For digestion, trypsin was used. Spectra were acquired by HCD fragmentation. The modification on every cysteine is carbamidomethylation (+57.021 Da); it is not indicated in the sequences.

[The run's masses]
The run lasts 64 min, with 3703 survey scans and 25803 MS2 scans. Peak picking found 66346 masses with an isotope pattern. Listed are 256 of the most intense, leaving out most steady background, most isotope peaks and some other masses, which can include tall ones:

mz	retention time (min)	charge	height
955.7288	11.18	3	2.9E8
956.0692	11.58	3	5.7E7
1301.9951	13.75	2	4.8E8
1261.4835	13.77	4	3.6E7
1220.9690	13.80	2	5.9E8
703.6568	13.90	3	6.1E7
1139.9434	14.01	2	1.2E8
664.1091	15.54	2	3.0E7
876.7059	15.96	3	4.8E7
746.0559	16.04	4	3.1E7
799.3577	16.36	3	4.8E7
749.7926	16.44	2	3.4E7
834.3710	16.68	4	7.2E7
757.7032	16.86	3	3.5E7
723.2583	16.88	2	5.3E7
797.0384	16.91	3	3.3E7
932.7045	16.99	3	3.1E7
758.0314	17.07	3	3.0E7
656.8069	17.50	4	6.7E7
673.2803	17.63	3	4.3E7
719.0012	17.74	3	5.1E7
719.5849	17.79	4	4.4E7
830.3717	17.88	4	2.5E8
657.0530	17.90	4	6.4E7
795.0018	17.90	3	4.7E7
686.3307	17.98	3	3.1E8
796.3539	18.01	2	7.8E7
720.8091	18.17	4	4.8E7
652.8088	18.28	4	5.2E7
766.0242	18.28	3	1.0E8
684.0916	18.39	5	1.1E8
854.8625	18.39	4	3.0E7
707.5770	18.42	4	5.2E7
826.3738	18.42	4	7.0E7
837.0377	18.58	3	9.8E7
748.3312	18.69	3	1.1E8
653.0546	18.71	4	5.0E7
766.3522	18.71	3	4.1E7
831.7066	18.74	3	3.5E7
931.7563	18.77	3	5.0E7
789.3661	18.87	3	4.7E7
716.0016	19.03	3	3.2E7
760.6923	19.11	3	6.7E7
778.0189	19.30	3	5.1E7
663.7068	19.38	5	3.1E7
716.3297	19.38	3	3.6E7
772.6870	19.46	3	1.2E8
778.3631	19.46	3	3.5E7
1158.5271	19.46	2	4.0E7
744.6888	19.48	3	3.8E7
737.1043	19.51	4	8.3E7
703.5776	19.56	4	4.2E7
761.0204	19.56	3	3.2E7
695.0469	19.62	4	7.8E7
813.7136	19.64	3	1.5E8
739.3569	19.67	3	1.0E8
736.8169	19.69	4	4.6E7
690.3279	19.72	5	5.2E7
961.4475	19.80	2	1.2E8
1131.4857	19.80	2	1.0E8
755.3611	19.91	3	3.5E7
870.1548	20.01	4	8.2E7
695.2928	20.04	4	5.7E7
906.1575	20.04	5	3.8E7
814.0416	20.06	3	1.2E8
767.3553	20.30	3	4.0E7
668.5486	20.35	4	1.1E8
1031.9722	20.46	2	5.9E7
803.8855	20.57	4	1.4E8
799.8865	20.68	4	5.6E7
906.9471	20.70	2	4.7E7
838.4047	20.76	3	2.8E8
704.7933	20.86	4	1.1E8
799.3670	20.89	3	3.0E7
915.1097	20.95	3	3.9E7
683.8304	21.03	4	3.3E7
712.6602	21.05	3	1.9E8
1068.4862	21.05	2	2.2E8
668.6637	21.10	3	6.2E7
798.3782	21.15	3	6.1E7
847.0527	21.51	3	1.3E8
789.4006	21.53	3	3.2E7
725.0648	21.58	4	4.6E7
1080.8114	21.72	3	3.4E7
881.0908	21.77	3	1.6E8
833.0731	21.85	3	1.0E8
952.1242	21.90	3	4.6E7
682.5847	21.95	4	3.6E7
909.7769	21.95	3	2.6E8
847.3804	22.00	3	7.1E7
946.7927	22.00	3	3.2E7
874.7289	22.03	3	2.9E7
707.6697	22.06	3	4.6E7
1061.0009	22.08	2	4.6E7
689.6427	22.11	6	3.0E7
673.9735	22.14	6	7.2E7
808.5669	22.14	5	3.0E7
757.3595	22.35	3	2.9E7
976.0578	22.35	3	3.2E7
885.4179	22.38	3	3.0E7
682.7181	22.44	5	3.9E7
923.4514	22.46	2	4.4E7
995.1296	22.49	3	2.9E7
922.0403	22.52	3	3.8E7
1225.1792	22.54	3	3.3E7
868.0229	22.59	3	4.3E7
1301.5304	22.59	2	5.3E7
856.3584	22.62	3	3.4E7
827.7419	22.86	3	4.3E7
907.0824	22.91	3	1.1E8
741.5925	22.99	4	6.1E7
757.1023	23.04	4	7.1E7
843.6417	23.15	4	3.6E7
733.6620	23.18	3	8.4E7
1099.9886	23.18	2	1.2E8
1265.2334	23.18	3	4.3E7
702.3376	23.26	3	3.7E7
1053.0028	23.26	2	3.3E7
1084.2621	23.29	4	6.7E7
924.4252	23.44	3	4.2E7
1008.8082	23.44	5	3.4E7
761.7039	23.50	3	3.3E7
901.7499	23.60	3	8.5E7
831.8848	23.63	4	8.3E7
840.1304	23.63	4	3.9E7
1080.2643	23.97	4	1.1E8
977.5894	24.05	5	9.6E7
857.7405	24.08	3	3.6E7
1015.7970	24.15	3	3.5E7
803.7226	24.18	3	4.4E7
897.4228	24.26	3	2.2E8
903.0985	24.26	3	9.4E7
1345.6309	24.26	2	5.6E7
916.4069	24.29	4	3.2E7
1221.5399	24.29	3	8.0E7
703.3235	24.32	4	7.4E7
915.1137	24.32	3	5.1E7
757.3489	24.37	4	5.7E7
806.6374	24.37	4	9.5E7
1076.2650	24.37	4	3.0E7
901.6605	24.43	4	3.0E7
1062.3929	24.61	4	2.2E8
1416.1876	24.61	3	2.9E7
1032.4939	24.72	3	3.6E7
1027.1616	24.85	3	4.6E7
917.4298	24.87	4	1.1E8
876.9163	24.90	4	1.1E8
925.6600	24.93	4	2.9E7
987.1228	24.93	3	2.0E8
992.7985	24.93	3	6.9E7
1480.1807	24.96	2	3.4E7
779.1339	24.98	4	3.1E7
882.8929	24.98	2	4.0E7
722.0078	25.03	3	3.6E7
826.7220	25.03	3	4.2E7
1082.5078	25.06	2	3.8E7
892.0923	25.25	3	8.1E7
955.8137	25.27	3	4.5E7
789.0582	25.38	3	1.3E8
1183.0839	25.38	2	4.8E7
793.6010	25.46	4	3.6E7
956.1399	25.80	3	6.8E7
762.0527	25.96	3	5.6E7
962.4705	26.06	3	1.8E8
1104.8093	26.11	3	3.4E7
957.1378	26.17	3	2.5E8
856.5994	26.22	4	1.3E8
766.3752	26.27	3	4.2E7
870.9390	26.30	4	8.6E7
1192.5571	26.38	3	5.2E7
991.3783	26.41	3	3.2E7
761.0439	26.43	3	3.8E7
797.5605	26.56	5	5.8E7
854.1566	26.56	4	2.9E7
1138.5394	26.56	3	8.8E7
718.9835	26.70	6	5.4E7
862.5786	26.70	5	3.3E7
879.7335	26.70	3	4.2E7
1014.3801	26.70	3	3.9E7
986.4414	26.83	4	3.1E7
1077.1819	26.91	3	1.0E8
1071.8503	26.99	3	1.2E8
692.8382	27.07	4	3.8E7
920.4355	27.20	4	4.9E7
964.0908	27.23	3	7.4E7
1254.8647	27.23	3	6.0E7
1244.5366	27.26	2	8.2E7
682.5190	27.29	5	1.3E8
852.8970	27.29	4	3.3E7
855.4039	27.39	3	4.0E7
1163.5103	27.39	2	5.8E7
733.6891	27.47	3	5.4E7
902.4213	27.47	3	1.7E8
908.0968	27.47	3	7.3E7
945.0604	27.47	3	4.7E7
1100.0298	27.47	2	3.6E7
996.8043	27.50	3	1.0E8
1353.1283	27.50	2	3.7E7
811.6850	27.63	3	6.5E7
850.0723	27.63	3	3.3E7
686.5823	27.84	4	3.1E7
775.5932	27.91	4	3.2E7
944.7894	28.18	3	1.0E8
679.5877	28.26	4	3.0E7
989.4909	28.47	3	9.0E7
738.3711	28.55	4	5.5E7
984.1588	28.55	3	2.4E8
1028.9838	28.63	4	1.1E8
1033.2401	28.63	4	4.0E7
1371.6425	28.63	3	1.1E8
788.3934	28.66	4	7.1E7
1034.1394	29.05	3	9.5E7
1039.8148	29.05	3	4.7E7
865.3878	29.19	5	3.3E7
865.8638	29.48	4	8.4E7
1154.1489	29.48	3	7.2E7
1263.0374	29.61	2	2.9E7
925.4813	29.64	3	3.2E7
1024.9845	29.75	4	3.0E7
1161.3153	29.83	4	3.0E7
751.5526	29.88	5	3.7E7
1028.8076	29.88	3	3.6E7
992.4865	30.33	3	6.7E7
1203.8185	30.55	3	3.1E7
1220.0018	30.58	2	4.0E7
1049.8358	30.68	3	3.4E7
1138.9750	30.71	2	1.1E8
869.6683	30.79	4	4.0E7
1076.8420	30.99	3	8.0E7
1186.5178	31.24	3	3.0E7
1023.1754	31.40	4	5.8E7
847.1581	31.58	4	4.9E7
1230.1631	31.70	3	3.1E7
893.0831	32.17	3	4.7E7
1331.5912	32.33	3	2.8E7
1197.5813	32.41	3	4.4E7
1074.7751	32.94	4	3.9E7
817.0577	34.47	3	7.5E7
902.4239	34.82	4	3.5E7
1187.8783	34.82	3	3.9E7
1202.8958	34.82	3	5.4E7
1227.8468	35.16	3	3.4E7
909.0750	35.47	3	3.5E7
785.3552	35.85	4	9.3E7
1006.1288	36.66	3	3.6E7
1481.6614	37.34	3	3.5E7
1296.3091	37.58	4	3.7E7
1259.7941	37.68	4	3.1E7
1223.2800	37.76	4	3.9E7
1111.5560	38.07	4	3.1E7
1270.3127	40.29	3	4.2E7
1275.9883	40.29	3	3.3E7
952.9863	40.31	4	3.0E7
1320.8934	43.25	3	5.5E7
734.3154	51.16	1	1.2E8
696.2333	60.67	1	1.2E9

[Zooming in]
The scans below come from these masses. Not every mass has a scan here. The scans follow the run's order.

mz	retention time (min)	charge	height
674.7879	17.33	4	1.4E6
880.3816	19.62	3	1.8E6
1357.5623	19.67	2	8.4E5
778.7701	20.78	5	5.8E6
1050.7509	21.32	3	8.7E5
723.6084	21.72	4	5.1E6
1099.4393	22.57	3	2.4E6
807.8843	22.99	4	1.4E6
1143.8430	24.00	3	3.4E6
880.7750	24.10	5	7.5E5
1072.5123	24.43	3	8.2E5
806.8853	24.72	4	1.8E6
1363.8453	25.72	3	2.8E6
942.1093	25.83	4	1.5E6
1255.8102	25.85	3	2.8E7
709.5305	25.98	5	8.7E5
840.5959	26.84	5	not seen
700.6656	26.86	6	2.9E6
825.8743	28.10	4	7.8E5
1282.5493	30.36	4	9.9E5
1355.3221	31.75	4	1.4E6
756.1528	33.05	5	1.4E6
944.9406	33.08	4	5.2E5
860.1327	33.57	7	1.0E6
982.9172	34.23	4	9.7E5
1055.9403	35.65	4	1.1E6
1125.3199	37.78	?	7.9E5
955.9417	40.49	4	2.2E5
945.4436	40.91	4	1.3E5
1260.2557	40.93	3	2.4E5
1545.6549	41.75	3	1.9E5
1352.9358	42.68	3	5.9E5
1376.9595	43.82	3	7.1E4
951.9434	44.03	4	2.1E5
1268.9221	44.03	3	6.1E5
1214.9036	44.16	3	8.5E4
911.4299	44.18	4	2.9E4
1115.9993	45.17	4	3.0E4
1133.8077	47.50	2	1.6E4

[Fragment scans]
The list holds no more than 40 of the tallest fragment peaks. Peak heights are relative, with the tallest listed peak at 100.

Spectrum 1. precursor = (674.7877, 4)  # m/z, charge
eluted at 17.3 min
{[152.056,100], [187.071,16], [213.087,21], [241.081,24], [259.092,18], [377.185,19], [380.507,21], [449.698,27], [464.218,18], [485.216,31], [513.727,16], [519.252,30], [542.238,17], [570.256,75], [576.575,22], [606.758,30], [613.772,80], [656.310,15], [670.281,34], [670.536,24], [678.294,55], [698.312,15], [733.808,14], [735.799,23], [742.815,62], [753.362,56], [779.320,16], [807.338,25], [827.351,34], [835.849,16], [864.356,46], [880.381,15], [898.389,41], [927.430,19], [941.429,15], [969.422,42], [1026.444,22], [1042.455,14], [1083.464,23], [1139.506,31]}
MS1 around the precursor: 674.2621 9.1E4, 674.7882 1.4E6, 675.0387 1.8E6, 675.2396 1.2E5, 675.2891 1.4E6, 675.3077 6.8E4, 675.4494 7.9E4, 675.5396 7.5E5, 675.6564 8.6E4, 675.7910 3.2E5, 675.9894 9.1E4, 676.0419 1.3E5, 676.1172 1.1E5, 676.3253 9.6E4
Assignment: EGPREEEAAGGEEESPDSSPHGEASR [0.99]
Marked peaks:
| m/z | ion |
|---|---|
| 613.77 | y12²⁺ |
| 570.26 | y11²⁺ |
| 742.82 | y14²⁺ |
| 753.36 | y7 |
| 678.29 | y13²⁺ |
| 864.36 | y17²⁺ |
| 969.42 | b9 |
| 898.39 | b8 |
| 827.35 | b7 |
| 670.28 | precursor-H2O⁴⁺ |
| 485.22 | b9²⁺ |
| 1139.51 | y11 |
| 519.25 | y5 |
| 606.76 | b12²⁺ |
| 449.70 | b8²⁺ |
| 807.34 | y15²⁺ |
| 241.08 | int. EE-H2O |
| 670.54 | precursor-NH3⁴⁺ |
| 735.80 | b14²⁺ |
| 1083.46 | b11 |
| 1026.44 | b10 |
| 576.58 | y17³⁺ |
| 380.51 | y11³⁺ |
| 213.09 | int. PD |
| 927.43 | y9 |
| 377.19 | y7²⁺ |
| 259.09 | int. EE |
| 464.22 | y9²⁺ |
| 542.24 | b11²⁺ |
| 835.85 | y16²⁺ |
| 187.07 | b2 |
| 779.32 | b15²⁺ |
| 513.73 | b10²⁺ |
| 880.38 | b8-H2O |
| 656.31 | y6 |
| 941.43 | a9 |
| 698.31 | b6 |
| 1042.46 | y10 |
| 733.81 | y14-H2O²⁺ |

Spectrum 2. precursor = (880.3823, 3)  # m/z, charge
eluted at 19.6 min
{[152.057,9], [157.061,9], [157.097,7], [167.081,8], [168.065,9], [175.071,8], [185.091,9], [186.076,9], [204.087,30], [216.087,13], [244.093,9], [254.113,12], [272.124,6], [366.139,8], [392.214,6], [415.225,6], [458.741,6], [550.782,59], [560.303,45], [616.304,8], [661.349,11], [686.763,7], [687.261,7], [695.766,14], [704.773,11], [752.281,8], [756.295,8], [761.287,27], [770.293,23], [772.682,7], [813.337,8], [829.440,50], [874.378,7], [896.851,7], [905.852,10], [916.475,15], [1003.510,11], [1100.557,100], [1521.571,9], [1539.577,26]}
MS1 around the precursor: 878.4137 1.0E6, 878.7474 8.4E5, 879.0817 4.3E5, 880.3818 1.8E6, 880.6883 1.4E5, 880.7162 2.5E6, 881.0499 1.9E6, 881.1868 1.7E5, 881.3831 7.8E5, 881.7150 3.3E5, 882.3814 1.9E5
Assignment: SSSSASQSNHSCTSMPSSPATPASGTK [0.90]
Marked peaks:
| m/z | ion |
|---|---|
| 1100.56 | y12 |
| 550.78 | y12²⁺ |
| 829.44 | y9 |
| 560.30 | y6 |
| 761.29 | b15-H2O²⁺ |
| 1539.58 | b15 |
| 770.29 | b15²⁺ |
| 916.48 | y10 |
| 695.77 | b14-H2O²⁺ |
| 254.11 | int. PSS-H2O |
| 661.35 | y7 |
| 704.77 | b14²⁺ |
| 1003.51 | y11 |
| 905.85 | b18²⁺ |
| 244.09 | b3-H2O |
| 1521.57 | b15-H2O |
| 185.09 | int. PS |
| 157.06 | b2-H2O |
| 167.08 | int. PS-H2O |
| 616.30 | y13²⁺ |
| 175.07 | b2 |
| 896.85 | b18-H2O²⁺ |
| 874.38 | precursor-H2O³⁺ |
| 157.10 | int. PS-CO |
| 415.23 | y9²⁺ |
| 392.21 | y4 |
| 272.12 | int. PSS |
| 458.74 | y10²⁺ |

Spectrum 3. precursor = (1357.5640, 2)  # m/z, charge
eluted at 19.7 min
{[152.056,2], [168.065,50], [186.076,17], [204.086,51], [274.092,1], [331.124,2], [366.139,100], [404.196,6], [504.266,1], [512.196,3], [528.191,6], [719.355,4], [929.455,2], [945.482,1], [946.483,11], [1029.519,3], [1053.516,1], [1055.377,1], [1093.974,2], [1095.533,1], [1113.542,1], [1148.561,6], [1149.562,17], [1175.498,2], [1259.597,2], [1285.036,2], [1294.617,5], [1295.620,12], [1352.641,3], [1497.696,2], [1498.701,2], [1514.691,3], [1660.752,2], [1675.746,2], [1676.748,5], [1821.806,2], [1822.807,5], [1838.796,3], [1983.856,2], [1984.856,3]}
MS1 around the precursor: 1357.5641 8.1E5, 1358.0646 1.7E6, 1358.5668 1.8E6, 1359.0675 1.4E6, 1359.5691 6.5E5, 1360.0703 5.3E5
Assignment: unassigned

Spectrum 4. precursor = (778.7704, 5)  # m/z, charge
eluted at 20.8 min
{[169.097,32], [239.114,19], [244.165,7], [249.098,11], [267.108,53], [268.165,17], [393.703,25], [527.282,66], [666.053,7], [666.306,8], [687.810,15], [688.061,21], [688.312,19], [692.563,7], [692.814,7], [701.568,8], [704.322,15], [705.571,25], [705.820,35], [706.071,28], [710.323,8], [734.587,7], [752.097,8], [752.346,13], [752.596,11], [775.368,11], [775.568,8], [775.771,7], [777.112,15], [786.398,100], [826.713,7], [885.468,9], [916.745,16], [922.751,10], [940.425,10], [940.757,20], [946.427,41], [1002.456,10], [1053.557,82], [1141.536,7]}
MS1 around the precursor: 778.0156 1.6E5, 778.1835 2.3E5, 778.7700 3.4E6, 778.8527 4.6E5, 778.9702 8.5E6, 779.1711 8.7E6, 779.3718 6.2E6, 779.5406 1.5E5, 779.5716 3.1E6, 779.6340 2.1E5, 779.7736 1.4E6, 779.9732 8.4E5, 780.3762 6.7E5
Assignment: HEPVQPSAHHSAEPAEAGKAETSEGSGSAPAVPEASASPK [0.60]
Marked peaks:
| m/z | ion |
|---|---|
| 786.40 | y8 |
| 1053.56 | y11 |
| 527.28 | y11²⁺ |
| 267.11 | b2 |
| 946.43 | b29³⁺ |
| 169.10 | int. PA |
| 393.70 | y8²⁺ |
| 239.11 | a2 |
| 268.17 | int. PAV |
| 704.32 | b13²⁺ |
| 249.10 | b2-H2O |
| 775.37 | b7 |
| 922.75 | b28³⁺ |
| 1002.46 | b31³⁺ |
| 885.47 | y9 |
| 244.17 | y2 |
| 826.71 | b24³⁺ |

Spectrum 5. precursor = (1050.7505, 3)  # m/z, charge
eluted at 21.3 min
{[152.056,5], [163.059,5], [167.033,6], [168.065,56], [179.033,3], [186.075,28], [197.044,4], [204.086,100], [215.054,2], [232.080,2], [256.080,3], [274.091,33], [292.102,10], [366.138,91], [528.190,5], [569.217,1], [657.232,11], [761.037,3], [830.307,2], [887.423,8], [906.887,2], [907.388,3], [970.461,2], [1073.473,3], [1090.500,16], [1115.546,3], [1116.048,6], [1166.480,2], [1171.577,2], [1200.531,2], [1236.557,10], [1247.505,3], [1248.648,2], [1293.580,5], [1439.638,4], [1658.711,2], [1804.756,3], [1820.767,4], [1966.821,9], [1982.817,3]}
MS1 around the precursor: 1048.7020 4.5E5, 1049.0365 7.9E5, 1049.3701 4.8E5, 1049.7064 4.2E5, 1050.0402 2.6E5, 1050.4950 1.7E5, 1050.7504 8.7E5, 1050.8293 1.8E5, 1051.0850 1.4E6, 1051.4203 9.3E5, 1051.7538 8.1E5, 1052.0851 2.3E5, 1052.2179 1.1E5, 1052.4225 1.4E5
Assignment: none found

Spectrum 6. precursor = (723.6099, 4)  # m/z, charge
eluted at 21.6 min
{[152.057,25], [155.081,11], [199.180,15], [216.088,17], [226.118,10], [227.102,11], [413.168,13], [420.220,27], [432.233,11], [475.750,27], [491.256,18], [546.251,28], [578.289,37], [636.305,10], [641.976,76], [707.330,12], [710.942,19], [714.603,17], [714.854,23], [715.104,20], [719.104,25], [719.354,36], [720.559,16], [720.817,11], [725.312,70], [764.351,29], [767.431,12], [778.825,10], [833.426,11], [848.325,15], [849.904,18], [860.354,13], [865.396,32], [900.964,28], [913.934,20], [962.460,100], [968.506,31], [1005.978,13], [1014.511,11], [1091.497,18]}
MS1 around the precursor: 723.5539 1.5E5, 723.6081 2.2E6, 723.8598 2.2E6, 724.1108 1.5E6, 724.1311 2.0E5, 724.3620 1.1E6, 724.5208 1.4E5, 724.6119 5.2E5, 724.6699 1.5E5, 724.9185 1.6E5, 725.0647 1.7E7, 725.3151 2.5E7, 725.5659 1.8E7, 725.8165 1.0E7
Assignment: AEKPPLSASSPQQRPPEPETGESAGTSR [0.90]
Marked peaks:
| m/z | ion |
|---|---|
| 962.46 | y18²⁺ |
| 641.98 | y18³⁺ |
| 578.29 | y6 |
| 719.35 | precursor-NH3⁴⁺ |
| 865.40 | y9 |
| 968.51 | b10 |
| 764.35 | y8 |
| 900.96 | b17²⁺ |
| 546.25 | y11²⁺ |
| 420.22 | y4 |
| 475.75 | b10-H2O²⁺ |
| 719.10 | precursor-H2O⁴⁺ |
| 913.93 | y17²⁺ |
| 849.90 | y16²⁺ |
| 491.26 | y5 |
| 1091.50 | y11 |
| 1005.98 | y19²⁺ |
| 707.33 | y7 |
| 227.10 | int. PE |
| 432.23 | b9-H2O²⁺ |
| 226.12 | int. PQ |

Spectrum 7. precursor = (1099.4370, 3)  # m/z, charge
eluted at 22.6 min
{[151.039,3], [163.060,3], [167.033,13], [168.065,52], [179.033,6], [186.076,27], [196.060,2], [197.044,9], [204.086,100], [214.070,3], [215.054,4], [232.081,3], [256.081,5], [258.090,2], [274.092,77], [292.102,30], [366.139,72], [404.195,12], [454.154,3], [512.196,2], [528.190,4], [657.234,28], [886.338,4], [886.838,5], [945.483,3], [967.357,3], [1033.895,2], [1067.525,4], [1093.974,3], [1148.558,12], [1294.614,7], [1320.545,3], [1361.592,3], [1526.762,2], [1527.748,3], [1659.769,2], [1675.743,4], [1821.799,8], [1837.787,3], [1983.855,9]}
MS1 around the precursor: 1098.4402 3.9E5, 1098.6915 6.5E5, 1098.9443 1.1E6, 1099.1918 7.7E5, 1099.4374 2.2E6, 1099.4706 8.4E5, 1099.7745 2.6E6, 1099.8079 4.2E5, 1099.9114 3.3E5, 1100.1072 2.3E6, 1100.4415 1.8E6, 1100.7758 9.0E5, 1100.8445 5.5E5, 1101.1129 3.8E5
Assignment: not identified

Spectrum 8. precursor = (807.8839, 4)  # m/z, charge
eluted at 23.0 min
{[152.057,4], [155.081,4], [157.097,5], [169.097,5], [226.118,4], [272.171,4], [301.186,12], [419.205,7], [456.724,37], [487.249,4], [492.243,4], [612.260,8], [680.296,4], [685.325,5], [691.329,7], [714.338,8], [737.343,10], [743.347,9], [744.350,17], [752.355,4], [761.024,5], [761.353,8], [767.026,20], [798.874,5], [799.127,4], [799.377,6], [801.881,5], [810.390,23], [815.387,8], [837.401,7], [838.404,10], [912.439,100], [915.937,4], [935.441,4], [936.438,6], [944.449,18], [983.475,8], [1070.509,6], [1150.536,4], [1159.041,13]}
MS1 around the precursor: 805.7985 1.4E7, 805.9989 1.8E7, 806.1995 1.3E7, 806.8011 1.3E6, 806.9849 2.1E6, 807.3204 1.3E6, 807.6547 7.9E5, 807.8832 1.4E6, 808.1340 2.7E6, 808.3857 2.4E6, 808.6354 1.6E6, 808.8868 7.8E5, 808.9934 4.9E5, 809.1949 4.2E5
Assignment: QQHQQQLAEDAKDVPGGGPSSSAPAGAEADGPK [0.90]
Marked peaks:
| m/z | ion |
|---|---|
| 912.44 | y10 |
| 456.72 | y10²⁺ |
| 810.39 | b14²⁺ |
| 944.45 | b18²⁺ |
| 744.35 | y8 |
| 1159.04 | b23²⁺ |
| 301.19 | y3 |
| 983.48 | y11 |
| 815.39 | y9 |
| 691.33 | b20³⁺ |
| 1070.51 | y12 |
| 169.10 | int. AP |
| 801.88 | b14-NH3²⁺ |
| 226.12 | int. PAG |
| 155.08 | int. PG |
| 1150.54 | b23-NH3²⁺ |
| 487.25 | y5 |
| 915.94 | b17²⁺ |
| 492.24 | y11²⁺ |
| 935.44 | b18-H2O²⁺ |

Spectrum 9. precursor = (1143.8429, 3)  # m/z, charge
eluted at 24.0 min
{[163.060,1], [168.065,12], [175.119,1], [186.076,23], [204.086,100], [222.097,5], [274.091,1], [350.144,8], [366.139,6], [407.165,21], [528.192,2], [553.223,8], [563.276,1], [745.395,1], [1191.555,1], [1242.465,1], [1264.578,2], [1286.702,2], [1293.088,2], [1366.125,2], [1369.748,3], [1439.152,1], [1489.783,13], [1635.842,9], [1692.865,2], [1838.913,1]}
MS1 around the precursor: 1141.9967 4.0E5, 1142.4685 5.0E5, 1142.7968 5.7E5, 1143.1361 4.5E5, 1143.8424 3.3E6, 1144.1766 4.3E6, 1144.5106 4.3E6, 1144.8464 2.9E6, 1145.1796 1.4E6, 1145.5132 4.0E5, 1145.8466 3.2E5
Assignment: not identified

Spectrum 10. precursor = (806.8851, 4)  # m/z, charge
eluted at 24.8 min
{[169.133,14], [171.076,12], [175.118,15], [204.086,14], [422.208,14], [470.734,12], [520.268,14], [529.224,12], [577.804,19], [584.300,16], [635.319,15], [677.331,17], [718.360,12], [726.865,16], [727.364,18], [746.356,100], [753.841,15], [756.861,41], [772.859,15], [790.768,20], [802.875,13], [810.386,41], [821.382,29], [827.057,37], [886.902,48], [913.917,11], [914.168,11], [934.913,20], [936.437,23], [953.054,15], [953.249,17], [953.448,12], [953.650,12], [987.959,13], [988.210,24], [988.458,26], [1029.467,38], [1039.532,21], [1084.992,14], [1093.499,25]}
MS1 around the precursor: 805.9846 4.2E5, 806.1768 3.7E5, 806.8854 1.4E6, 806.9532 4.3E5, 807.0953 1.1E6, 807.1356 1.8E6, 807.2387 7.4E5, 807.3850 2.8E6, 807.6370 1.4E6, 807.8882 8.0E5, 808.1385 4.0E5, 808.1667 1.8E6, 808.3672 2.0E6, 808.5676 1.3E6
Assignment: RPQYSNPPVQGEVMEGADN(deam)QGAGEQGRPVR [0.90]
Marked peaks:
| m/z | ion |
|---|---|
| 746.36 | b6 |
| 886.90 | y17²⁺ |
| 756.86 | y15²⁺ |
| 1029.47 | y20²⁺ |
| 827.06 | y24³⁺ |
| 821.38 | y16²⁺ |
| 1093.50 | y21²⁺ |
| 936.44 | y18²⁺ |
| 1039.53 | b9 |
| 577.80 | y11²⁺ |
| 727.36 | b13²⁺+i |
| 677.33 | b12²⁺ |
| 726.87 | b13²⁺ |
| 584.30 | b10²⁺ |
| 175.12 | y1 |
| 635.32 | y12²⁺ |
| 422.21 | b7²⁺ |
| 1084.99 | y21-NH3²⁺ |
| 520.27 | b9²⁺ |
| 718.36 | a6 |
| 470.73 | b8²⁺ |

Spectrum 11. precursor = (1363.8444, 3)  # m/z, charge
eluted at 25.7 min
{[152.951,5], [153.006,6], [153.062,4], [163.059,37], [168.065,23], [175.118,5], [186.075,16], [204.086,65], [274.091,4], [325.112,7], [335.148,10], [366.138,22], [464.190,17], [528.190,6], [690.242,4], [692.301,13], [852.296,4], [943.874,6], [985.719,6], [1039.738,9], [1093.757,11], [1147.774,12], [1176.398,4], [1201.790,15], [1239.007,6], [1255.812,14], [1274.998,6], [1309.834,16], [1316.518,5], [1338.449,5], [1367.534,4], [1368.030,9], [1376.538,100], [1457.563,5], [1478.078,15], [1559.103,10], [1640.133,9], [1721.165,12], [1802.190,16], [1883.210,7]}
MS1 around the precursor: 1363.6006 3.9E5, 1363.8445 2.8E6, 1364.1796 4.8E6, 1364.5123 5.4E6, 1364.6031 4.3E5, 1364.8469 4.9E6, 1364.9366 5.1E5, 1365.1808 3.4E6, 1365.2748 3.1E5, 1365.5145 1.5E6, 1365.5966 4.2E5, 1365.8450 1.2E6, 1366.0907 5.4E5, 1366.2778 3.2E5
Assignment: CDSGFALDSEERN(HexNAc2Hex7)CTDIDECR [0.90]
Marked peaks:
| m/z | ion |
|---|---|
| 1376.54 | Y1²⁺ |
| 204.09 | HexNAc |
| 168.07 | HexNAc-2H2O |
| 366.14 | HexHexNAc |
| 464.19 | y3 |
| 186.08 | HexNAc-H2O |
| 1478.08 | Y2²⁺ |
| 692.30 | y5 |
| 1147.77 | Y5³⁺ |
| 1721.17 | Y5²⁺ |
| 1093.76 | Y4³⁺ |
| 1559.10 | Y3²⁺ |
| 335.15 | y2 |
| 1640.13 | Y4²⁺ |
| 1039.74 | Y3³⁺ |
| 985.72 | Y2³⁺ |
| 1275.00 | Y0²⁺ |
| 528.19 | Hex2HexNAc |
| 175.12 | y1 |

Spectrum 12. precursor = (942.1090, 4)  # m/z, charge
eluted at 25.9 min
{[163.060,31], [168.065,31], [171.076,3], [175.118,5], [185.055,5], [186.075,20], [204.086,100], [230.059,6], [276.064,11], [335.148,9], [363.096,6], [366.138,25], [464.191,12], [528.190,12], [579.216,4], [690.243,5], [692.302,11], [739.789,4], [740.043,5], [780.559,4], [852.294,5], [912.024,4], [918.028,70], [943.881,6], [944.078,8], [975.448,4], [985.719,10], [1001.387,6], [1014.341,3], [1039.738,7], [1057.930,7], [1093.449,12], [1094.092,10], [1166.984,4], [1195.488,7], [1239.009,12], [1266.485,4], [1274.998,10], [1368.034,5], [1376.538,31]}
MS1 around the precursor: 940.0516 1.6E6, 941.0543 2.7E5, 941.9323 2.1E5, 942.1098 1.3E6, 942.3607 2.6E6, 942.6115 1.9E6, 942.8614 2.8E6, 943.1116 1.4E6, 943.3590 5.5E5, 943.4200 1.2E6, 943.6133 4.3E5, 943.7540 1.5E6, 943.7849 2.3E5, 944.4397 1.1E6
Assignment: CDSGFALDSEERN(HexNAc2Hex5)CTDIDECR [0.90]
Marked peaks:
| m/z | ion |
|---|---|
| 204.09 | HexNAc |
| 918.03 | Y1³⁺ |
| 168.07 | HexNAc-2H2O |
| 1376.54 | Y1²⁺ |
| 366.14 | HexHexNAc |
| 186.08 | HexNAc-H2O |
| 464.19 | y3 |
| 528.19 | Hex2HexNAc |
| 692.30 | y5 |
| 276.06 | b2 |
| 1275.00 | Y0²⁺ |
| 985.72 | Y2³⁺ |
| 335.15 | y2 |
| 1039.74 | Y3³⁺ |
| 363.10 | b3 |
| 175.12 | y1 |
| 579.22 | y4 |

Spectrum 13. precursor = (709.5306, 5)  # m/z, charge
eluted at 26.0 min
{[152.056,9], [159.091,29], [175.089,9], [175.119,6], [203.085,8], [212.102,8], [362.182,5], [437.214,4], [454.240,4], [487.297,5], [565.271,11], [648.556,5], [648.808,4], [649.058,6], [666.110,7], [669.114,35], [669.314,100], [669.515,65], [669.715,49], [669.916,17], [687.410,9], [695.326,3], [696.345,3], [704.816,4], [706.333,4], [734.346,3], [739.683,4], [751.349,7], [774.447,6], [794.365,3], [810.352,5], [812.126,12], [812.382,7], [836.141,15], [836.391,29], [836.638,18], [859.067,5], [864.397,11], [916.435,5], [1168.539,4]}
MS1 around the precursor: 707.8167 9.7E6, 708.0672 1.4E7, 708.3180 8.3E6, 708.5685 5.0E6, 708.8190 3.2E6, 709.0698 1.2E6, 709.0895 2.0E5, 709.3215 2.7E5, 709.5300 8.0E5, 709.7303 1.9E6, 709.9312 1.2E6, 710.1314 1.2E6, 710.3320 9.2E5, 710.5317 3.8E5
Assignment: MAPPQNQWPNYEEKPHMHTDSNHSSIAIQR [0.60]
Marked peaks:
| m/z | ion |
|---|---|
| 669.31 | y28⁵⁺+i |
| 669.52 | y28⁵⁺+2i |
| 669.72 | y28⁵⁺+3i |
| 669.11 | y28⁵⁺ |
| 159.09 | imm W |
| 864.40 | y22³⁺ |
| 175.09 | a2 |
| 687.41 | y6 |
| 203.09 | b2 |
| 774.45 | y7 |
| 175.12 | y1 |
| 487.30 | y4 |
| 739.68 | y19³⁺ |

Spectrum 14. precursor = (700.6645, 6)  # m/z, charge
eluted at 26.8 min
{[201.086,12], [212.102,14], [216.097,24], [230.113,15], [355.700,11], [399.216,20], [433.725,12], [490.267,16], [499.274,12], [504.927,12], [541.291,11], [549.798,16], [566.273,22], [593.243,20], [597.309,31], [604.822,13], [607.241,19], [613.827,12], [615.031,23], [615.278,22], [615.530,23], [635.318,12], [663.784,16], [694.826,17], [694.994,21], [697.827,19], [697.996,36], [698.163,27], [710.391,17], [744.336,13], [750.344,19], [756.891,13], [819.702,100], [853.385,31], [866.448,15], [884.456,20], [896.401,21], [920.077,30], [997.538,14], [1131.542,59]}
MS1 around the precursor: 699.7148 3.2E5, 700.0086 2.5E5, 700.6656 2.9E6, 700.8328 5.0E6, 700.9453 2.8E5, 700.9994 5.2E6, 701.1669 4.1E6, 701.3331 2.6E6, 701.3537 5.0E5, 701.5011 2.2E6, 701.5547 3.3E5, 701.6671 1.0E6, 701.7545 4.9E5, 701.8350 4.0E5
Assignment: NTRPQISSLTQSQAETPSGDMHQHEGHIPNAVDSCLQK [0.90]
Marked peaks:
| m/z | ion |
|---|---|
| 819.70 | y22³⁺ |
| 1131.54 | y10 |
| 698.00 | precursor-NH3⁶⁺+i |
| 597.31 | b5 |
| 853.39 | y23³⁺ |
| 920.08 | y25³⁺ |
| 698.16 | precursor-NH3⁶⁺+2i |
| 216.10 | b2 |
| 566.27 | y10²⁺ |
| 896.40 | y24³⁺ |
| 884.46 | b8 |
| 399.22 | b7²⁺ |
| 750.34 | y6 |
| 697.83 | precursor-NH3⁶⁺ |
| 710.39 | b6 |
| 490.27 | b9-H2O²⁺ |
| 549.80 | b10²⁺ |
| 230.11 | int. TQ |
| 866.45 | b8-H2O |
| 212.10 | int. PN |
| 997.54 | b9 |
| 756.89 | b14²⁺ |
| 604.82 | b11-H2O²⁺ |
| 613.83 | b11²⁺ |
| 499.27 | b9²⁺ |
| 635.32 | y5 |
| 201.09 | int. AE |
| 433.73 | b8-H2O²⁺ |
| 355.70 | b6²⁺ |

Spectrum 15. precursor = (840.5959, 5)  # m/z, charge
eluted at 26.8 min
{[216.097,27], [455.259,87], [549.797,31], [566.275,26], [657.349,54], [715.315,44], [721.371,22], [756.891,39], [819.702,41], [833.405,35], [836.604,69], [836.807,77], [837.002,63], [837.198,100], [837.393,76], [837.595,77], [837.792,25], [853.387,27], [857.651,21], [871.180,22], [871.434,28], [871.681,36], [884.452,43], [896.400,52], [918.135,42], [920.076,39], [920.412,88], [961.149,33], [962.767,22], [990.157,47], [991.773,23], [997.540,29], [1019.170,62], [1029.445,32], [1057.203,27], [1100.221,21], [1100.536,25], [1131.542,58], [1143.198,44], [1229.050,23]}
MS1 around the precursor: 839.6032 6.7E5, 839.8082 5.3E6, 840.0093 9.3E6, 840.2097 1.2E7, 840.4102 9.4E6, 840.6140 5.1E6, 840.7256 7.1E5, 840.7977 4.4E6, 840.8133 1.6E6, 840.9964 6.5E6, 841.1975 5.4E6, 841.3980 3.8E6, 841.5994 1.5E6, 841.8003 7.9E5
Same neutral mass as scan 14, at another charge and at about the same time. Recurring here: scan 14's b10²⁺, b14²⁺, y10, y10²⁺, y22³⁺, y23³⁺, y24³⁺ and y25³⁺.
Assignment: NTRPQISSLTQSQAETPSGDMHQHEGHIPNAVDSCLQK [0.90]
Marked peaks:
| m/z | ion |
|---|---|
| 837.20 | precursor-NH3⁵⁺ |
| 920.41 | y25³⁺+i |
| 837.60 | precursor-NH3⁵⁺+2i |
| 837.39 | precursor-NH3⁵⁺+i |
| 1131.54 | y10 |
| 896.40 | y24³⁺ |
| 884.45 | b8 |
| 819.70 | y22³⁺ |
| 756.89 | b14²⁺ |
| 920.08 | y25³⁺ |
| 549.80 | b10²⁺ |
| 997.54 | b9 |
| 853.39 | y23³⁺ |
| 216.10 | b2 |
| 566.28 | y10²⁺ |
| 837.79 | precursor-NH3⁵⁺+3i |
| 991.77 | y27³⁺ |
| 1229.05 | y22²⁺ |
| 962.77 | y26³⁺ |
| 721.37 | b13²⁺ |

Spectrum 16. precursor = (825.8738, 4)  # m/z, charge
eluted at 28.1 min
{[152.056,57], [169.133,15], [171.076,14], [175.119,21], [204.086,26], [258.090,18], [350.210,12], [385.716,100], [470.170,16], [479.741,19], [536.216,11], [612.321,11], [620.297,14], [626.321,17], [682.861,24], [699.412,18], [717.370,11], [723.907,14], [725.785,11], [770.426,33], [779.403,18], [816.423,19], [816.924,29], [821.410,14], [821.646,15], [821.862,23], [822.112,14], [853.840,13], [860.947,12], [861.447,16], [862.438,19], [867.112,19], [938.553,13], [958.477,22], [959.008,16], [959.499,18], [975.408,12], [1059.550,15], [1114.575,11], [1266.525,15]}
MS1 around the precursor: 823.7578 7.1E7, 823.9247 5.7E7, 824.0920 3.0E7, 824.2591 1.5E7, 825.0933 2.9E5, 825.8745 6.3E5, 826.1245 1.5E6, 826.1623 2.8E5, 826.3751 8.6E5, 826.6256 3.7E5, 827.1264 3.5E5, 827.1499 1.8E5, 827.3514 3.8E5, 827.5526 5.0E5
Assignment: CSCCRPLHSYEQQLELPCPDPSTPGRR [0.60]
Marked peaks:
| m/z | ion |
|---|---|
| 385.72 | y7²⁺ |
| 770.43 | y7 |
| 175.12 | y1 |
| 470.17 | int. PCPD |
| 620.30 | y11²⁺ |
| 853.84 | b13²⁺ |
| 725.79 | b11²⁺ |
| 536.22 | b8²⁺ |

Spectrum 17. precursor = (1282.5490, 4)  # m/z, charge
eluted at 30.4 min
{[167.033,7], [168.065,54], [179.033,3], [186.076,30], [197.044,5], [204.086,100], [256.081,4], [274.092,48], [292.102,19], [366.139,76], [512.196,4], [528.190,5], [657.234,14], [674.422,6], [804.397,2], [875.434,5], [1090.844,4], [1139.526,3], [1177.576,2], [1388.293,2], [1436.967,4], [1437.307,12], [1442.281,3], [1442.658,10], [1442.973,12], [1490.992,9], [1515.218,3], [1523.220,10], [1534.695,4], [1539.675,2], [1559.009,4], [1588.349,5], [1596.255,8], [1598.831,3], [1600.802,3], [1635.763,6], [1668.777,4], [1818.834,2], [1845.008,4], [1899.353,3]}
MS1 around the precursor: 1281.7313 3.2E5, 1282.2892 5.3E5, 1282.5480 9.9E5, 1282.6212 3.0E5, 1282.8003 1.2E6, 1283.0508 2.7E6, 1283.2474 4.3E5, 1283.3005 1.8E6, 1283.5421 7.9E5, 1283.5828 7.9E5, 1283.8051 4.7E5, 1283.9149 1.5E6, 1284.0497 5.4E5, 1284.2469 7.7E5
Assignment: unassigned

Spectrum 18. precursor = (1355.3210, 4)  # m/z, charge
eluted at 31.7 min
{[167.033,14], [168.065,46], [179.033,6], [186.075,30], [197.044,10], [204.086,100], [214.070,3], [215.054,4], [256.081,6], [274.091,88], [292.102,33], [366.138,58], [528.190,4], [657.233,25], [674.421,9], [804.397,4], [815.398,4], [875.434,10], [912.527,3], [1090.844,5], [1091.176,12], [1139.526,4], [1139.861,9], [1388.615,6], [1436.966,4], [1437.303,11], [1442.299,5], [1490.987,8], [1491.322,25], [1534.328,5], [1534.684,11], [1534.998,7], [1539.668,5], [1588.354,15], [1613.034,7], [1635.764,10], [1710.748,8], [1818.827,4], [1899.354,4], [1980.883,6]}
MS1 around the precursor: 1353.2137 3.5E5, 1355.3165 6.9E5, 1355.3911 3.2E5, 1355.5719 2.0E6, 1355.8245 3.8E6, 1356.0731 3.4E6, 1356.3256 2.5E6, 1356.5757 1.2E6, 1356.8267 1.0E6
Assignment: not identified

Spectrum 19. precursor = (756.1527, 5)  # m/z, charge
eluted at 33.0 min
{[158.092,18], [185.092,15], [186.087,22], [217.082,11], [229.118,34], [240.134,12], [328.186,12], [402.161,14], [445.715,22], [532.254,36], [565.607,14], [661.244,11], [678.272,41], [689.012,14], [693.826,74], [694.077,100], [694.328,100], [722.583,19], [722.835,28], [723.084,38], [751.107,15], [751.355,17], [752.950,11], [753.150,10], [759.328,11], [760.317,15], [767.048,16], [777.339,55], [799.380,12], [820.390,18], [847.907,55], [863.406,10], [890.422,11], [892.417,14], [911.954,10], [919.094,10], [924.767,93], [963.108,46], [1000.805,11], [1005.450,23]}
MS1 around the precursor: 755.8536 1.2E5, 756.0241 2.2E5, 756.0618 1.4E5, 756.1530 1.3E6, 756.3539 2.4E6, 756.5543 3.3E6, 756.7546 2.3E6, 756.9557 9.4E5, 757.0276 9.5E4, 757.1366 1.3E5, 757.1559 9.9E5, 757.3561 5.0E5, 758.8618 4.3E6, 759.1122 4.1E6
Assignment: NADTFEVLDPSECSFLEKPPSQQSCHLKPCGAK [0.90]
Marked peaks:
| m/z | ion |
|---|---|
| 924.77 | y24³⁺ |
| 777.34 | b7 |
| 847.91 | y15²⁺ |
| 963.11 | y25³⁺ |
| 678.27 | b6 |
| 532.25 | y5 |
| 229.12 | int. EV |
| 1005.45 | b9 |
| 186.09 | b2 |
| 820.39 | y21³⁺ |
| 158.09 | a2 |
| 767.05 | y20³⁺ |
| 760.32 | b7-NH3 |
| 185.09 | int. PS |
| 565.61 | y15³⁺ |
| 892.42 | y23³⁺ |
| 402.16 | b4 |
| 689.01 | y18³⁺ |
| 328.19 | int. VLD |
| 799.38 | y14²⁺ |
| 1000.81 | y26³⁺ |
| 217.08 | int. DT |
| 890.42 | b8 |
| 759.33 | b7-H2O |
| 661.24 | b6-NH3 |
| 863.41 | y22³⁺ |
| 911.95 | y16²⁺ |

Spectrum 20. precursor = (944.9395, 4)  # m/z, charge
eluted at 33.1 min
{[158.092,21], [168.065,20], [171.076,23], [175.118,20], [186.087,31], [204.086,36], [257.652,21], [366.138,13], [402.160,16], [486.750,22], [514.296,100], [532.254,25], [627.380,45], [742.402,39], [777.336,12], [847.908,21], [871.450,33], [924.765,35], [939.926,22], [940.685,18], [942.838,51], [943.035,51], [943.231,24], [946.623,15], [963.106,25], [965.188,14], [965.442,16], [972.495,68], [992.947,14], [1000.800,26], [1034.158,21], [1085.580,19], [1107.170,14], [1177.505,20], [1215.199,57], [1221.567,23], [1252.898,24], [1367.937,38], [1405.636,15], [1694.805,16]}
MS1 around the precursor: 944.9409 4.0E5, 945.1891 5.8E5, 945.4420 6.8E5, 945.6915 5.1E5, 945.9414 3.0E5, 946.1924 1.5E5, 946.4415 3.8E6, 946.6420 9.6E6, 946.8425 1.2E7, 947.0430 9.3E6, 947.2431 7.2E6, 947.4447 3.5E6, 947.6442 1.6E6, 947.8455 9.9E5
Same neutral mass as scan 19, at another charge and at about the same time. Recurring here: scan 19's b2, b4, b7, y5, y15²⁺, y24³⁺, y25³⁺ and y26³⁺.
Assignment: NADTFEVLDPSECSFLEKPPSQQSCHLKPCGAK [0.90]
Marked peaks:
| m/z | ion |
|---|---|
| 924.77 | y24³⁺ |
| 186.09 | b2 |
| 1000.80 | y26³⁺ |
| 532.25 | y5 |
| 963.11 | y25³⁺ |
| 1221.57 | y32³⁺ |
| 158.09 | a2 |
| 847.91 | y15²⁺ |
| 940.69 | precursor-NH3⁴⁺ |
| 402.16 | b4 |
| 1694.81 | y15 |
| 777.34 | b7 |

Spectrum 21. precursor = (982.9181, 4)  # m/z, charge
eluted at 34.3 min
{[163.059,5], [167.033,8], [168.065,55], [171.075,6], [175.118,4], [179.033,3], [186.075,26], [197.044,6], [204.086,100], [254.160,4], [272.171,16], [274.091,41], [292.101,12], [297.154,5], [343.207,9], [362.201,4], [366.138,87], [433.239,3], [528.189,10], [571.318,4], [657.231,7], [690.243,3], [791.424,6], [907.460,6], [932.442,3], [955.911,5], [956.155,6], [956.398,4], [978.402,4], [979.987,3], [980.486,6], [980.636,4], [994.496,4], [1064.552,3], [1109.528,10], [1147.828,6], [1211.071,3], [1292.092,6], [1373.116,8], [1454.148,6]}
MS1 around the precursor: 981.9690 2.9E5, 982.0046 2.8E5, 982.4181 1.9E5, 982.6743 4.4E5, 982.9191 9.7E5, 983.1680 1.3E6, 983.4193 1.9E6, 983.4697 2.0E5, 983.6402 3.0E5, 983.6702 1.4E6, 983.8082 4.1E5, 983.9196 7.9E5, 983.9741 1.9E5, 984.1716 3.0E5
Assignment: VIDFN(HexNAc4Hex5NeuAc1)CTTSSVSSALANTK [0.90]
Marked peaks:
| m/z | ion |
|---|---|
| 204.09 | HexNAc |
| 366.14 | HexHexNAc |
| 168.07 | HexNAc-2H2O |
| 274.09 | NeuAc-H2O |
| 186.08 | HexNAc-H2O |
| 292.10 | NeuAc |
| 528.19 | Hex2HexNAc |
| 1109.53 | Y1²⁺ |
| 1373.12 | Y4²⁺ |
| 657.23 | HexHexNAcNeuAc |
| 1454.15 | Y5²⁺ |
| 791.42 | y8 |
| 1292.09 | Y3²⁺ |
| 362.20 | y3 |
| 433.24 | y4 |
| 1064.55 | y11 |
| 1211.07 | Y2²⁺ |

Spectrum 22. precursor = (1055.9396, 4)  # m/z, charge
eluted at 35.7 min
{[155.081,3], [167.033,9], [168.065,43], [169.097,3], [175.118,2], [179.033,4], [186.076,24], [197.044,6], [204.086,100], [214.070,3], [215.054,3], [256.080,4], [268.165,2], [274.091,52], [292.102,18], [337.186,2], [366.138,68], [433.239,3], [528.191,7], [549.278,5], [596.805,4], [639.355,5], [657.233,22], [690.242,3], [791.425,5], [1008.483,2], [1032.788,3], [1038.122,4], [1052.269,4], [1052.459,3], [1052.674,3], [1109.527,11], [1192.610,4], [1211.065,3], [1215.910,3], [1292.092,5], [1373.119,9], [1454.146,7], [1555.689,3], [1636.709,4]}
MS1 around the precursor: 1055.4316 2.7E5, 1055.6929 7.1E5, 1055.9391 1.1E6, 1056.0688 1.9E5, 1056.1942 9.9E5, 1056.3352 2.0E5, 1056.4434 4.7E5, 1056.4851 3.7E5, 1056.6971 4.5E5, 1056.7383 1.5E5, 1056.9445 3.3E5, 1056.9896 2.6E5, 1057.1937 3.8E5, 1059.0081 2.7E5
Assignment: unidentified

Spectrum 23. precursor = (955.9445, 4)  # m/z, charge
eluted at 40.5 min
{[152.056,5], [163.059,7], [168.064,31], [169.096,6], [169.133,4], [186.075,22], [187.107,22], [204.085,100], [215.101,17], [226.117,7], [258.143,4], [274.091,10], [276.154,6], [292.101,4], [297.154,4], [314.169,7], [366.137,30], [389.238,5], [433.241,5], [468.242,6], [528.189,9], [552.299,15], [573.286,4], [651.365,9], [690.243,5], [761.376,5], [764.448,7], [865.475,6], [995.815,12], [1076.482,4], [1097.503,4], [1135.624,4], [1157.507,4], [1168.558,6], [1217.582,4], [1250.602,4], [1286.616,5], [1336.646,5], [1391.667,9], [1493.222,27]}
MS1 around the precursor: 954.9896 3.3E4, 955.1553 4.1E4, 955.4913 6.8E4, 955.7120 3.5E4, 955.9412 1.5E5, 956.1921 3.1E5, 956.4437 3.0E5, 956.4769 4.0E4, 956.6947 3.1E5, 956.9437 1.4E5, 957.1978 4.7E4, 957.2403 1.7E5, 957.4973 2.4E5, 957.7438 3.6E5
Assignment: not identified

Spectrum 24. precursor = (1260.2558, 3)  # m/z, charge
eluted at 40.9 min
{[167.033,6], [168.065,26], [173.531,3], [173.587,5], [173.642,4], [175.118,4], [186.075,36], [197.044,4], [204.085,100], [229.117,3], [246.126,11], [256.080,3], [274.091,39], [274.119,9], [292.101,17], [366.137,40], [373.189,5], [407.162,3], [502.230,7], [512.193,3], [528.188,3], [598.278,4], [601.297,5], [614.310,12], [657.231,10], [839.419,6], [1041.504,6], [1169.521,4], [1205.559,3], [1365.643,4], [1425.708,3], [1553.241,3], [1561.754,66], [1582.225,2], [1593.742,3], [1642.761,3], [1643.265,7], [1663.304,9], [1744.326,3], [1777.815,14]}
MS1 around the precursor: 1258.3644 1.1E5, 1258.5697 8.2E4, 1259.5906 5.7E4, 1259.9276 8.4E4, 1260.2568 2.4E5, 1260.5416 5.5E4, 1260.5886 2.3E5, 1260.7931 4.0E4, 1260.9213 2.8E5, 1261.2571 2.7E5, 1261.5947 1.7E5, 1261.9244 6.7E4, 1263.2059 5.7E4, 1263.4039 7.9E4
Assignment: no confident match

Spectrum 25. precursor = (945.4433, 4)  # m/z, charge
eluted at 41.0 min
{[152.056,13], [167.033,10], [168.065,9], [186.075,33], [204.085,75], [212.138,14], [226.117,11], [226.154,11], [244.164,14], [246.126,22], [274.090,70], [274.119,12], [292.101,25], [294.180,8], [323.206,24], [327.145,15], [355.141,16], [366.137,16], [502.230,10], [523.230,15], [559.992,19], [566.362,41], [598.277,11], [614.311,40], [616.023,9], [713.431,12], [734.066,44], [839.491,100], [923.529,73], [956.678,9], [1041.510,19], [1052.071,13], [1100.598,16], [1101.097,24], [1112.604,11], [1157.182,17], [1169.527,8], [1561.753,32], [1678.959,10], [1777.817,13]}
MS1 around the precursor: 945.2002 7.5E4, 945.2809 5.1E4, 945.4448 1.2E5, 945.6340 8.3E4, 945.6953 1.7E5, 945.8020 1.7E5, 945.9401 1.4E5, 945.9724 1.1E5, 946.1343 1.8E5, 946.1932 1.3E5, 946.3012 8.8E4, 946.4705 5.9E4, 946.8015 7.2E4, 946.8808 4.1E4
Assignment: no confident match

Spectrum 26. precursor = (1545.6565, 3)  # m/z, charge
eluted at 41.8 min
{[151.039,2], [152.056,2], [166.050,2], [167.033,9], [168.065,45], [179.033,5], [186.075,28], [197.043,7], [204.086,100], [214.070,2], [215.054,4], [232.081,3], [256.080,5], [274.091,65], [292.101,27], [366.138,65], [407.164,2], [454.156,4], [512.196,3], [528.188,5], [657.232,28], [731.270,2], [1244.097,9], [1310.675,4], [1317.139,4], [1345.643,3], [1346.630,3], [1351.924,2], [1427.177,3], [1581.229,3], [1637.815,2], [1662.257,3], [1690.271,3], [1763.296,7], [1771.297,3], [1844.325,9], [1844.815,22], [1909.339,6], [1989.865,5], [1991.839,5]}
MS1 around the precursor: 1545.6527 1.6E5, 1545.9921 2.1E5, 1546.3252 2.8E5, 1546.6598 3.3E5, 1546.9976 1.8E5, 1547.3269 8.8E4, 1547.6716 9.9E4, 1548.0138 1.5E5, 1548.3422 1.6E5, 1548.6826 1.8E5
Assignment: unassigned

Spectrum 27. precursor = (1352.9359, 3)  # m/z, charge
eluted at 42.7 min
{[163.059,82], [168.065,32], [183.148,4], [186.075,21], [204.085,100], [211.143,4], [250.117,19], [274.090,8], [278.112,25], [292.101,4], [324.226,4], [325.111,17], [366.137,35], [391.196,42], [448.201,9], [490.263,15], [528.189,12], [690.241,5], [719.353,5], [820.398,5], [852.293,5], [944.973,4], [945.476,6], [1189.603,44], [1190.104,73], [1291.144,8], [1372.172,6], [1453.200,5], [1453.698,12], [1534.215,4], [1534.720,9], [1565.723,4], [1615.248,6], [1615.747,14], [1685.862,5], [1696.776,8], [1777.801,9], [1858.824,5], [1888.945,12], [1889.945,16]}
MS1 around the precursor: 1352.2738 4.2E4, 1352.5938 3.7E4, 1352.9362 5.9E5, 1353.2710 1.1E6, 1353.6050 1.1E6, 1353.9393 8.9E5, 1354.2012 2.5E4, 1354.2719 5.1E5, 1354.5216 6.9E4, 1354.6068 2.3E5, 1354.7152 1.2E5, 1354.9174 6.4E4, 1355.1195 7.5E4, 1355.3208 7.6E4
Assignment: NYIVPILWLNETGTIGDEK with an N-glycan of about 1882 Da, composition not settled [0.90]
Marked peaks:
| m/z | ion |
|---|---|
| 204.09 | HexNAc |
| 1190.10 | Y1²⁺+i |
| 1189.60 | Y1²⁺ |
| 391.20 | b3 |
| 366.14 | HexHexNAc |
| 168.07 | HexNAc-2H2O |
| 278.11 | b2 |
| 186.08 | HexNAc-H2O |
| 250.12 | a2 |
| 490.26 | b4 |
| 1453.70 | Y4²⁺+i |
| 528.19 | Hex2HexNAc |
| 448.20 | y4 |
| 1534.72 | Y5²⁺+i |
| 274.09 | NeuAc-H2O |
| 1291.14 | Y2²⁺ |
| 1372.17 | Y3²⁺ |
| 719.35 | y7 |
| 1685.86 | y15 |
| 1453.20 | Y4²⁺ |
| 820.40 | y8 |
| 183.15 | int. PI-CO |
| 1534.22 | Y5²⁺ |
| 292.10 | NeuAc |
| 211.14 | int. PI |
| 324.23 | int. PIL |

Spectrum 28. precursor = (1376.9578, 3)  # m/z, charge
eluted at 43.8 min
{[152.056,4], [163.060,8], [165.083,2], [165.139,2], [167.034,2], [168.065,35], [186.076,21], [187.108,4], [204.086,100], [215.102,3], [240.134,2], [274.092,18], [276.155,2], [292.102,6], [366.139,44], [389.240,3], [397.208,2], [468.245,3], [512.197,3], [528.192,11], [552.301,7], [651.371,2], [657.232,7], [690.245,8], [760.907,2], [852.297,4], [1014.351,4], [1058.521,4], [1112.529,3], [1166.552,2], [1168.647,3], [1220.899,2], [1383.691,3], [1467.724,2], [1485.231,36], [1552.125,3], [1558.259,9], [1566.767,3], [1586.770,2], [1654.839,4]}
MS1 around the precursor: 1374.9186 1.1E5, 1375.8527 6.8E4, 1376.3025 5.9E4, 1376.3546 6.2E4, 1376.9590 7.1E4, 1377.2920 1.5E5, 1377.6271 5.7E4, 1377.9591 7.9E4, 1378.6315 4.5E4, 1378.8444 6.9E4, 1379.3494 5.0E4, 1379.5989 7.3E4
Assignment: DVVTAAGDMLKDNATEEEILVYLEK plus an N-glycan near 1362 Da; its composition is open [0.90]
Marked peaks:
| m/z | ion |
|---|---|
| 204.09 | HexNAc |
| 366.14 | HexHexNAc |
| 1485.23 | Y1²⁺ |
| 168.07 | HexNAc-2H2O |
| 186.08 | HexNAc-H2O |
| 528.19 | Hex2HexNAc |
| 1558.26 | Y1+Fuc²⁺ |
| 552.30 | y4 |
| 187.11 | a2 |
| 1383.69 | Y0²⁺ |
| 215.10 | b2 |
| 468.25 | b5-H2O |
| 389.24 | y3 |
| 512.20 | HexHexNAcFuc |
| 1586.77 | Y2²⁺ |
| 397.21 | b4-H2O |
| 276.16 | y2 |
| 651.37 | y5 |

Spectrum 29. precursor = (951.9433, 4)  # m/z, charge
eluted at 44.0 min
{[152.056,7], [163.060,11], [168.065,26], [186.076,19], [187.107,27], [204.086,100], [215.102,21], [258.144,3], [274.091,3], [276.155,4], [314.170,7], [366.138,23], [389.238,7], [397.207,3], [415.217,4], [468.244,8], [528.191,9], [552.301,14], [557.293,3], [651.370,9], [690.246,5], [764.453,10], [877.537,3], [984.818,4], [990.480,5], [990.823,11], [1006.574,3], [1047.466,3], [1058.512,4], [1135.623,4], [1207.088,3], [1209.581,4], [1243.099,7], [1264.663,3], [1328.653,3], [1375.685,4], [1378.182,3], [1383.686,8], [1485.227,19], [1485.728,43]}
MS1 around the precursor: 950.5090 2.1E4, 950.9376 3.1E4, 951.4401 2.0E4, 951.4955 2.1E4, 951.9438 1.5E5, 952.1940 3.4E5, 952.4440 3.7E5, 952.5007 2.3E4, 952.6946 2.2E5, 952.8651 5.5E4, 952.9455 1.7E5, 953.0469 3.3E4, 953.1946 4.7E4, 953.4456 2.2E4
Assignment: DVVTAAGDMLKDNATEEEILVYLEK with an N-glycan of about 1038 Da, composition not settled [0.90]
Marked peaks:
| m/z | ion |
|---|---|
| 204.09 | HexNAc |
| 1485.73 | Y1²⁺+i |
| 187.11 | a2 |
| 168.07 | HexNAc-2H2O |
| 366.14 | HexHexNAc |
| 215.10 | b2 |
| 1485.23 | Y1²⁺ |
| 186.08 | HexNAc-H2O |
| 552.30 | y4 |
| 764.45 | y6 |
| 528.19 | Hex2HexNAc |
| 651.37 | y5 |
| 468.24 | b5-H2O |
| 1383.69 | Y0²⁺ |
| 389.24 | y3 |
| 314.17 | b3 |
| 990.48 | Y1³⁺ |
| 1135.62 | y9 |
| 1058.51 | b20²⁺ |
| 415.22 | b4 |
| 276.16 | y2 |
| 397.21 | b4-H2O |
| 258.14 | y2-H2O |
| 877.54 | y7 |
| 557.29 | b6 |
| 1264.66 | y10 |
| 1006.57 | y8 |

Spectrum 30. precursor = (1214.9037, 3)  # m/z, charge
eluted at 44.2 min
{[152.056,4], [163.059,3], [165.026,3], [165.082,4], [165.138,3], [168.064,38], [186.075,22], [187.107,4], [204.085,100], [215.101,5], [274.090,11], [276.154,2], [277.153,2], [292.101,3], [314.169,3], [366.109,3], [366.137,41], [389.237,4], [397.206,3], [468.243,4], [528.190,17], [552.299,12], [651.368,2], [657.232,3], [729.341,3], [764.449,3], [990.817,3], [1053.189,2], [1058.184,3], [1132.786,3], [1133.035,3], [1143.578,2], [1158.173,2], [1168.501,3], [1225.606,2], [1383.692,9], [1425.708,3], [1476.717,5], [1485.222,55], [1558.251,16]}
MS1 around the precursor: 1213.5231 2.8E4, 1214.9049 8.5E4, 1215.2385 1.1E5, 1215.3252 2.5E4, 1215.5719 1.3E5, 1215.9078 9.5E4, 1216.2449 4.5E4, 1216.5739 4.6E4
Assignment: DVVTAAGDMLKDNATEEEILVYLEK plus an N-glycan near 876 Da; its composition is open [0.90]
Marked peaks:
| m/z | ion |
|---|---|
| 204.09 | HexNAc |
| 1485.22 | Y1²⁺ |
| 366.14 | HexHexNAc |
| 168.06 | HexNAc-2H2O |
| 186.08 | HexNAc-H2O |
| 528.19 | Hex2HexNAc |
| 1558.25 | Y1+Fuc²⁺ |
| 552.30 | y4 |
| 1383.69 | Y0²⁺ |
| 215.10 | b2 |
| 187.11 | a2 |
| 468.24 | b5-H2O |
| 389.24 | y3 |
| 1058.18 | Y2³⁺ |
| 764.45 | y6 |
| 397.21 | b4-H2O |
| 314.17 | b3 |
| 729.34 | b8 |
| 651.37 | y5 |
| 276.15 | y2 |
| 277.15 | int. YL |

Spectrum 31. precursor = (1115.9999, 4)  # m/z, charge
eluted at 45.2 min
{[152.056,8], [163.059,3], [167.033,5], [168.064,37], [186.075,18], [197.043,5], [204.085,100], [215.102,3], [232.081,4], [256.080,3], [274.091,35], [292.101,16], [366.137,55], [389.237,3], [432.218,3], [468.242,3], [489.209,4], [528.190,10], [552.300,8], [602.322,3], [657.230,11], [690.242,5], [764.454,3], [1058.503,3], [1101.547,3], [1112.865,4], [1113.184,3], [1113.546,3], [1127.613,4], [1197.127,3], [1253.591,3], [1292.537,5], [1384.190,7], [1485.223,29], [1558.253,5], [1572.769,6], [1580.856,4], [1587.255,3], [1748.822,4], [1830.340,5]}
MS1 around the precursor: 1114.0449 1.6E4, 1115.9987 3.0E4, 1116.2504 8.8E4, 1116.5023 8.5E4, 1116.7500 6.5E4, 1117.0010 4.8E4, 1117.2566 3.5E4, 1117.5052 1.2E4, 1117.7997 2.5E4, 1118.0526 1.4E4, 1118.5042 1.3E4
Assignment: DVVTAAGDMLKDN(HexNAc3Hex4Fuc1NeuAc1)ATEEEILVYLEK [0.90]
Marked peaks:
| m/z | ion |
|---|---|
| 204.09 | HexNAc |
| 366.14 | HexHexNAc |
| 168.06 | HexNAc-2H2O |
| 274.09 | NeuAc-H2O |
| 1485.22 | Y1²⁺ |
| 186.08 | HexNAc-H2O |
| 292.10 | NeuAc |
| 657.23 | HexHexNAcNeuAc |
| 528.19 | Hex2HexNAc |
| 552.30 | y4 |
| 1558.25 | Y1+Fuc²⁺ |
| 1748.82 | Y4²⁺ |
| 468.24 | b5-H2O |
| 215.10 | b2 |
| 389.24 | y3 |
| 764.45 | y6 |
| 1101.55 | b11 |
| 1058.50 | b20²⁺ |

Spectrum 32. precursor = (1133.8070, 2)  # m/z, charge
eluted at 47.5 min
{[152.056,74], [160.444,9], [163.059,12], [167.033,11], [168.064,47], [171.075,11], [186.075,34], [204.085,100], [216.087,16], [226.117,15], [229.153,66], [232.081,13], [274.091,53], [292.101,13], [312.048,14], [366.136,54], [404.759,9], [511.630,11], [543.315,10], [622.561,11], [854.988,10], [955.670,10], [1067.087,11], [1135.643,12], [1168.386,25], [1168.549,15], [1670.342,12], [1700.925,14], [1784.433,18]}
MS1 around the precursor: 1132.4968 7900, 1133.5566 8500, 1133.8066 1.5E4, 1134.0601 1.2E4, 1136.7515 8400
Assignment: unassigned

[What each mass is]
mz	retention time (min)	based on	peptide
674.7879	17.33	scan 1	EGPREEEAAGGEEESPDSSPHGEASR
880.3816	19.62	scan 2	SSSSASQSNHSCTSMPSSPATPASGTK
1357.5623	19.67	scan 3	not assigned
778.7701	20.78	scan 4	HEPVQPSAHHSAEPAEAGKAETSEGSGSAPAVPEASASPK (uncertain)
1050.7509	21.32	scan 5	not assigned
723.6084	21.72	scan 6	AEKPPLSASSPQQRPPEPETGESAGTSR
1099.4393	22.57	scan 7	not assigned
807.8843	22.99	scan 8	QQHQQQLAEDAKDVPGGGPSSSAPAGAEADGPK
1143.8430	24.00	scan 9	not assigned
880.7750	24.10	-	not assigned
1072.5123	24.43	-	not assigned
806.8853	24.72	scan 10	RPQYSNPPVQGEVMEGADN(deam)QGAGEQGRPVR
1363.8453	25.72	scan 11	CDSGFALDSEERN(HexNAc2Hex7)CTDIDECR
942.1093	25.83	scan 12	CDSGFALDSEERN(HexNAc2Hex5)CTDIDECR
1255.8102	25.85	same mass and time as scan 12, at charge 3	CDSGFALDSEERN(HexNAc2Hex5)CTDIDECR
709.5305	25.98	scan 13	MAPPQNQWPNYEEKPHMHTDSNHSSIAIQR (uncertain)
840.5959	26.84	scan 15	NTRPQISSLTQSQAETPSGDMHQHEGHIPNAVDSCLQK
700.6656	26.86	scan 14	NTRPQISSLTQSQAETPSGDMHQHEGHIPNAVDSCLQK
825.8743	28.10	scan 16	CSCCRPLHSYEQQLELPCPDPSTPGRR (uncertain)
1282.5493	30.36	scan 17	not assigned
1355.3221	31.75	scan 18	not assigned
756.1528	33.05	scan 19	NADTFEVLDPSECSFLEKPPSQQSCHLKPCGAK
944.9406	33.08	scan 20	NADTFEVLDPSECSFLEKPPSQQSCHLKPCGAK
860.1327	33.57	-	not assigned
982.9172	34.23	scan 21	VIDFN(HexNAc4Hex5NeuAc1)CTTSSVSSALANTK
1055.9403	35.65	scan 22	not assigned
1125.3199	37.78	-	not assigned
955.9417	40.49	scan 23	not assigned
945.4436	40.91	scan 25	not assigned
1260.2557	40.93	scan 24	not assigned
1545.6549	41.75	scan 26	not assigned
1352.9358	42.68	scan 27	NYIVPILWLNETGTIGDEK plus an N-glycan near 1882 Da; its composition is open
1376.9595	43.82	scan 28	DVVTAAGDMLKDNATEEEILVYLEK, glycosylated (about 1362 Da of glycan, composition uncertain)
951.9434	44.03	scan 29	DVVTAAGDMLKDNATEEEILVYLEK with an N-glycan of about 1038 Da, composition not settled
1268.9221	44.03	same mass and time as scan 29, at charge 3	DVVTAAGDMLKDNATEEEILVYLEK carrying about 1038 Da of N-glycan of unsettled composition
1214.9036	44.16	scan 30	DVVTAAGDMLKDNATEEEILVYLEK carrying about 876 Da of N-glycan of unsettled composition
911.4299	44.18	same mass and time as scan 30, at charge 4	DVVTAAGDMLKDNATEEEILVYLEK plus an N-glycan near 876 Da; its composition is open
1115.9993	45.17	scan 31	DVVTAAGDMLKDN(HexNAc3Hex4Fuc1NeuAc1)ATEEEILVYLEK
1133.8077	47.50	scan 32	not assigned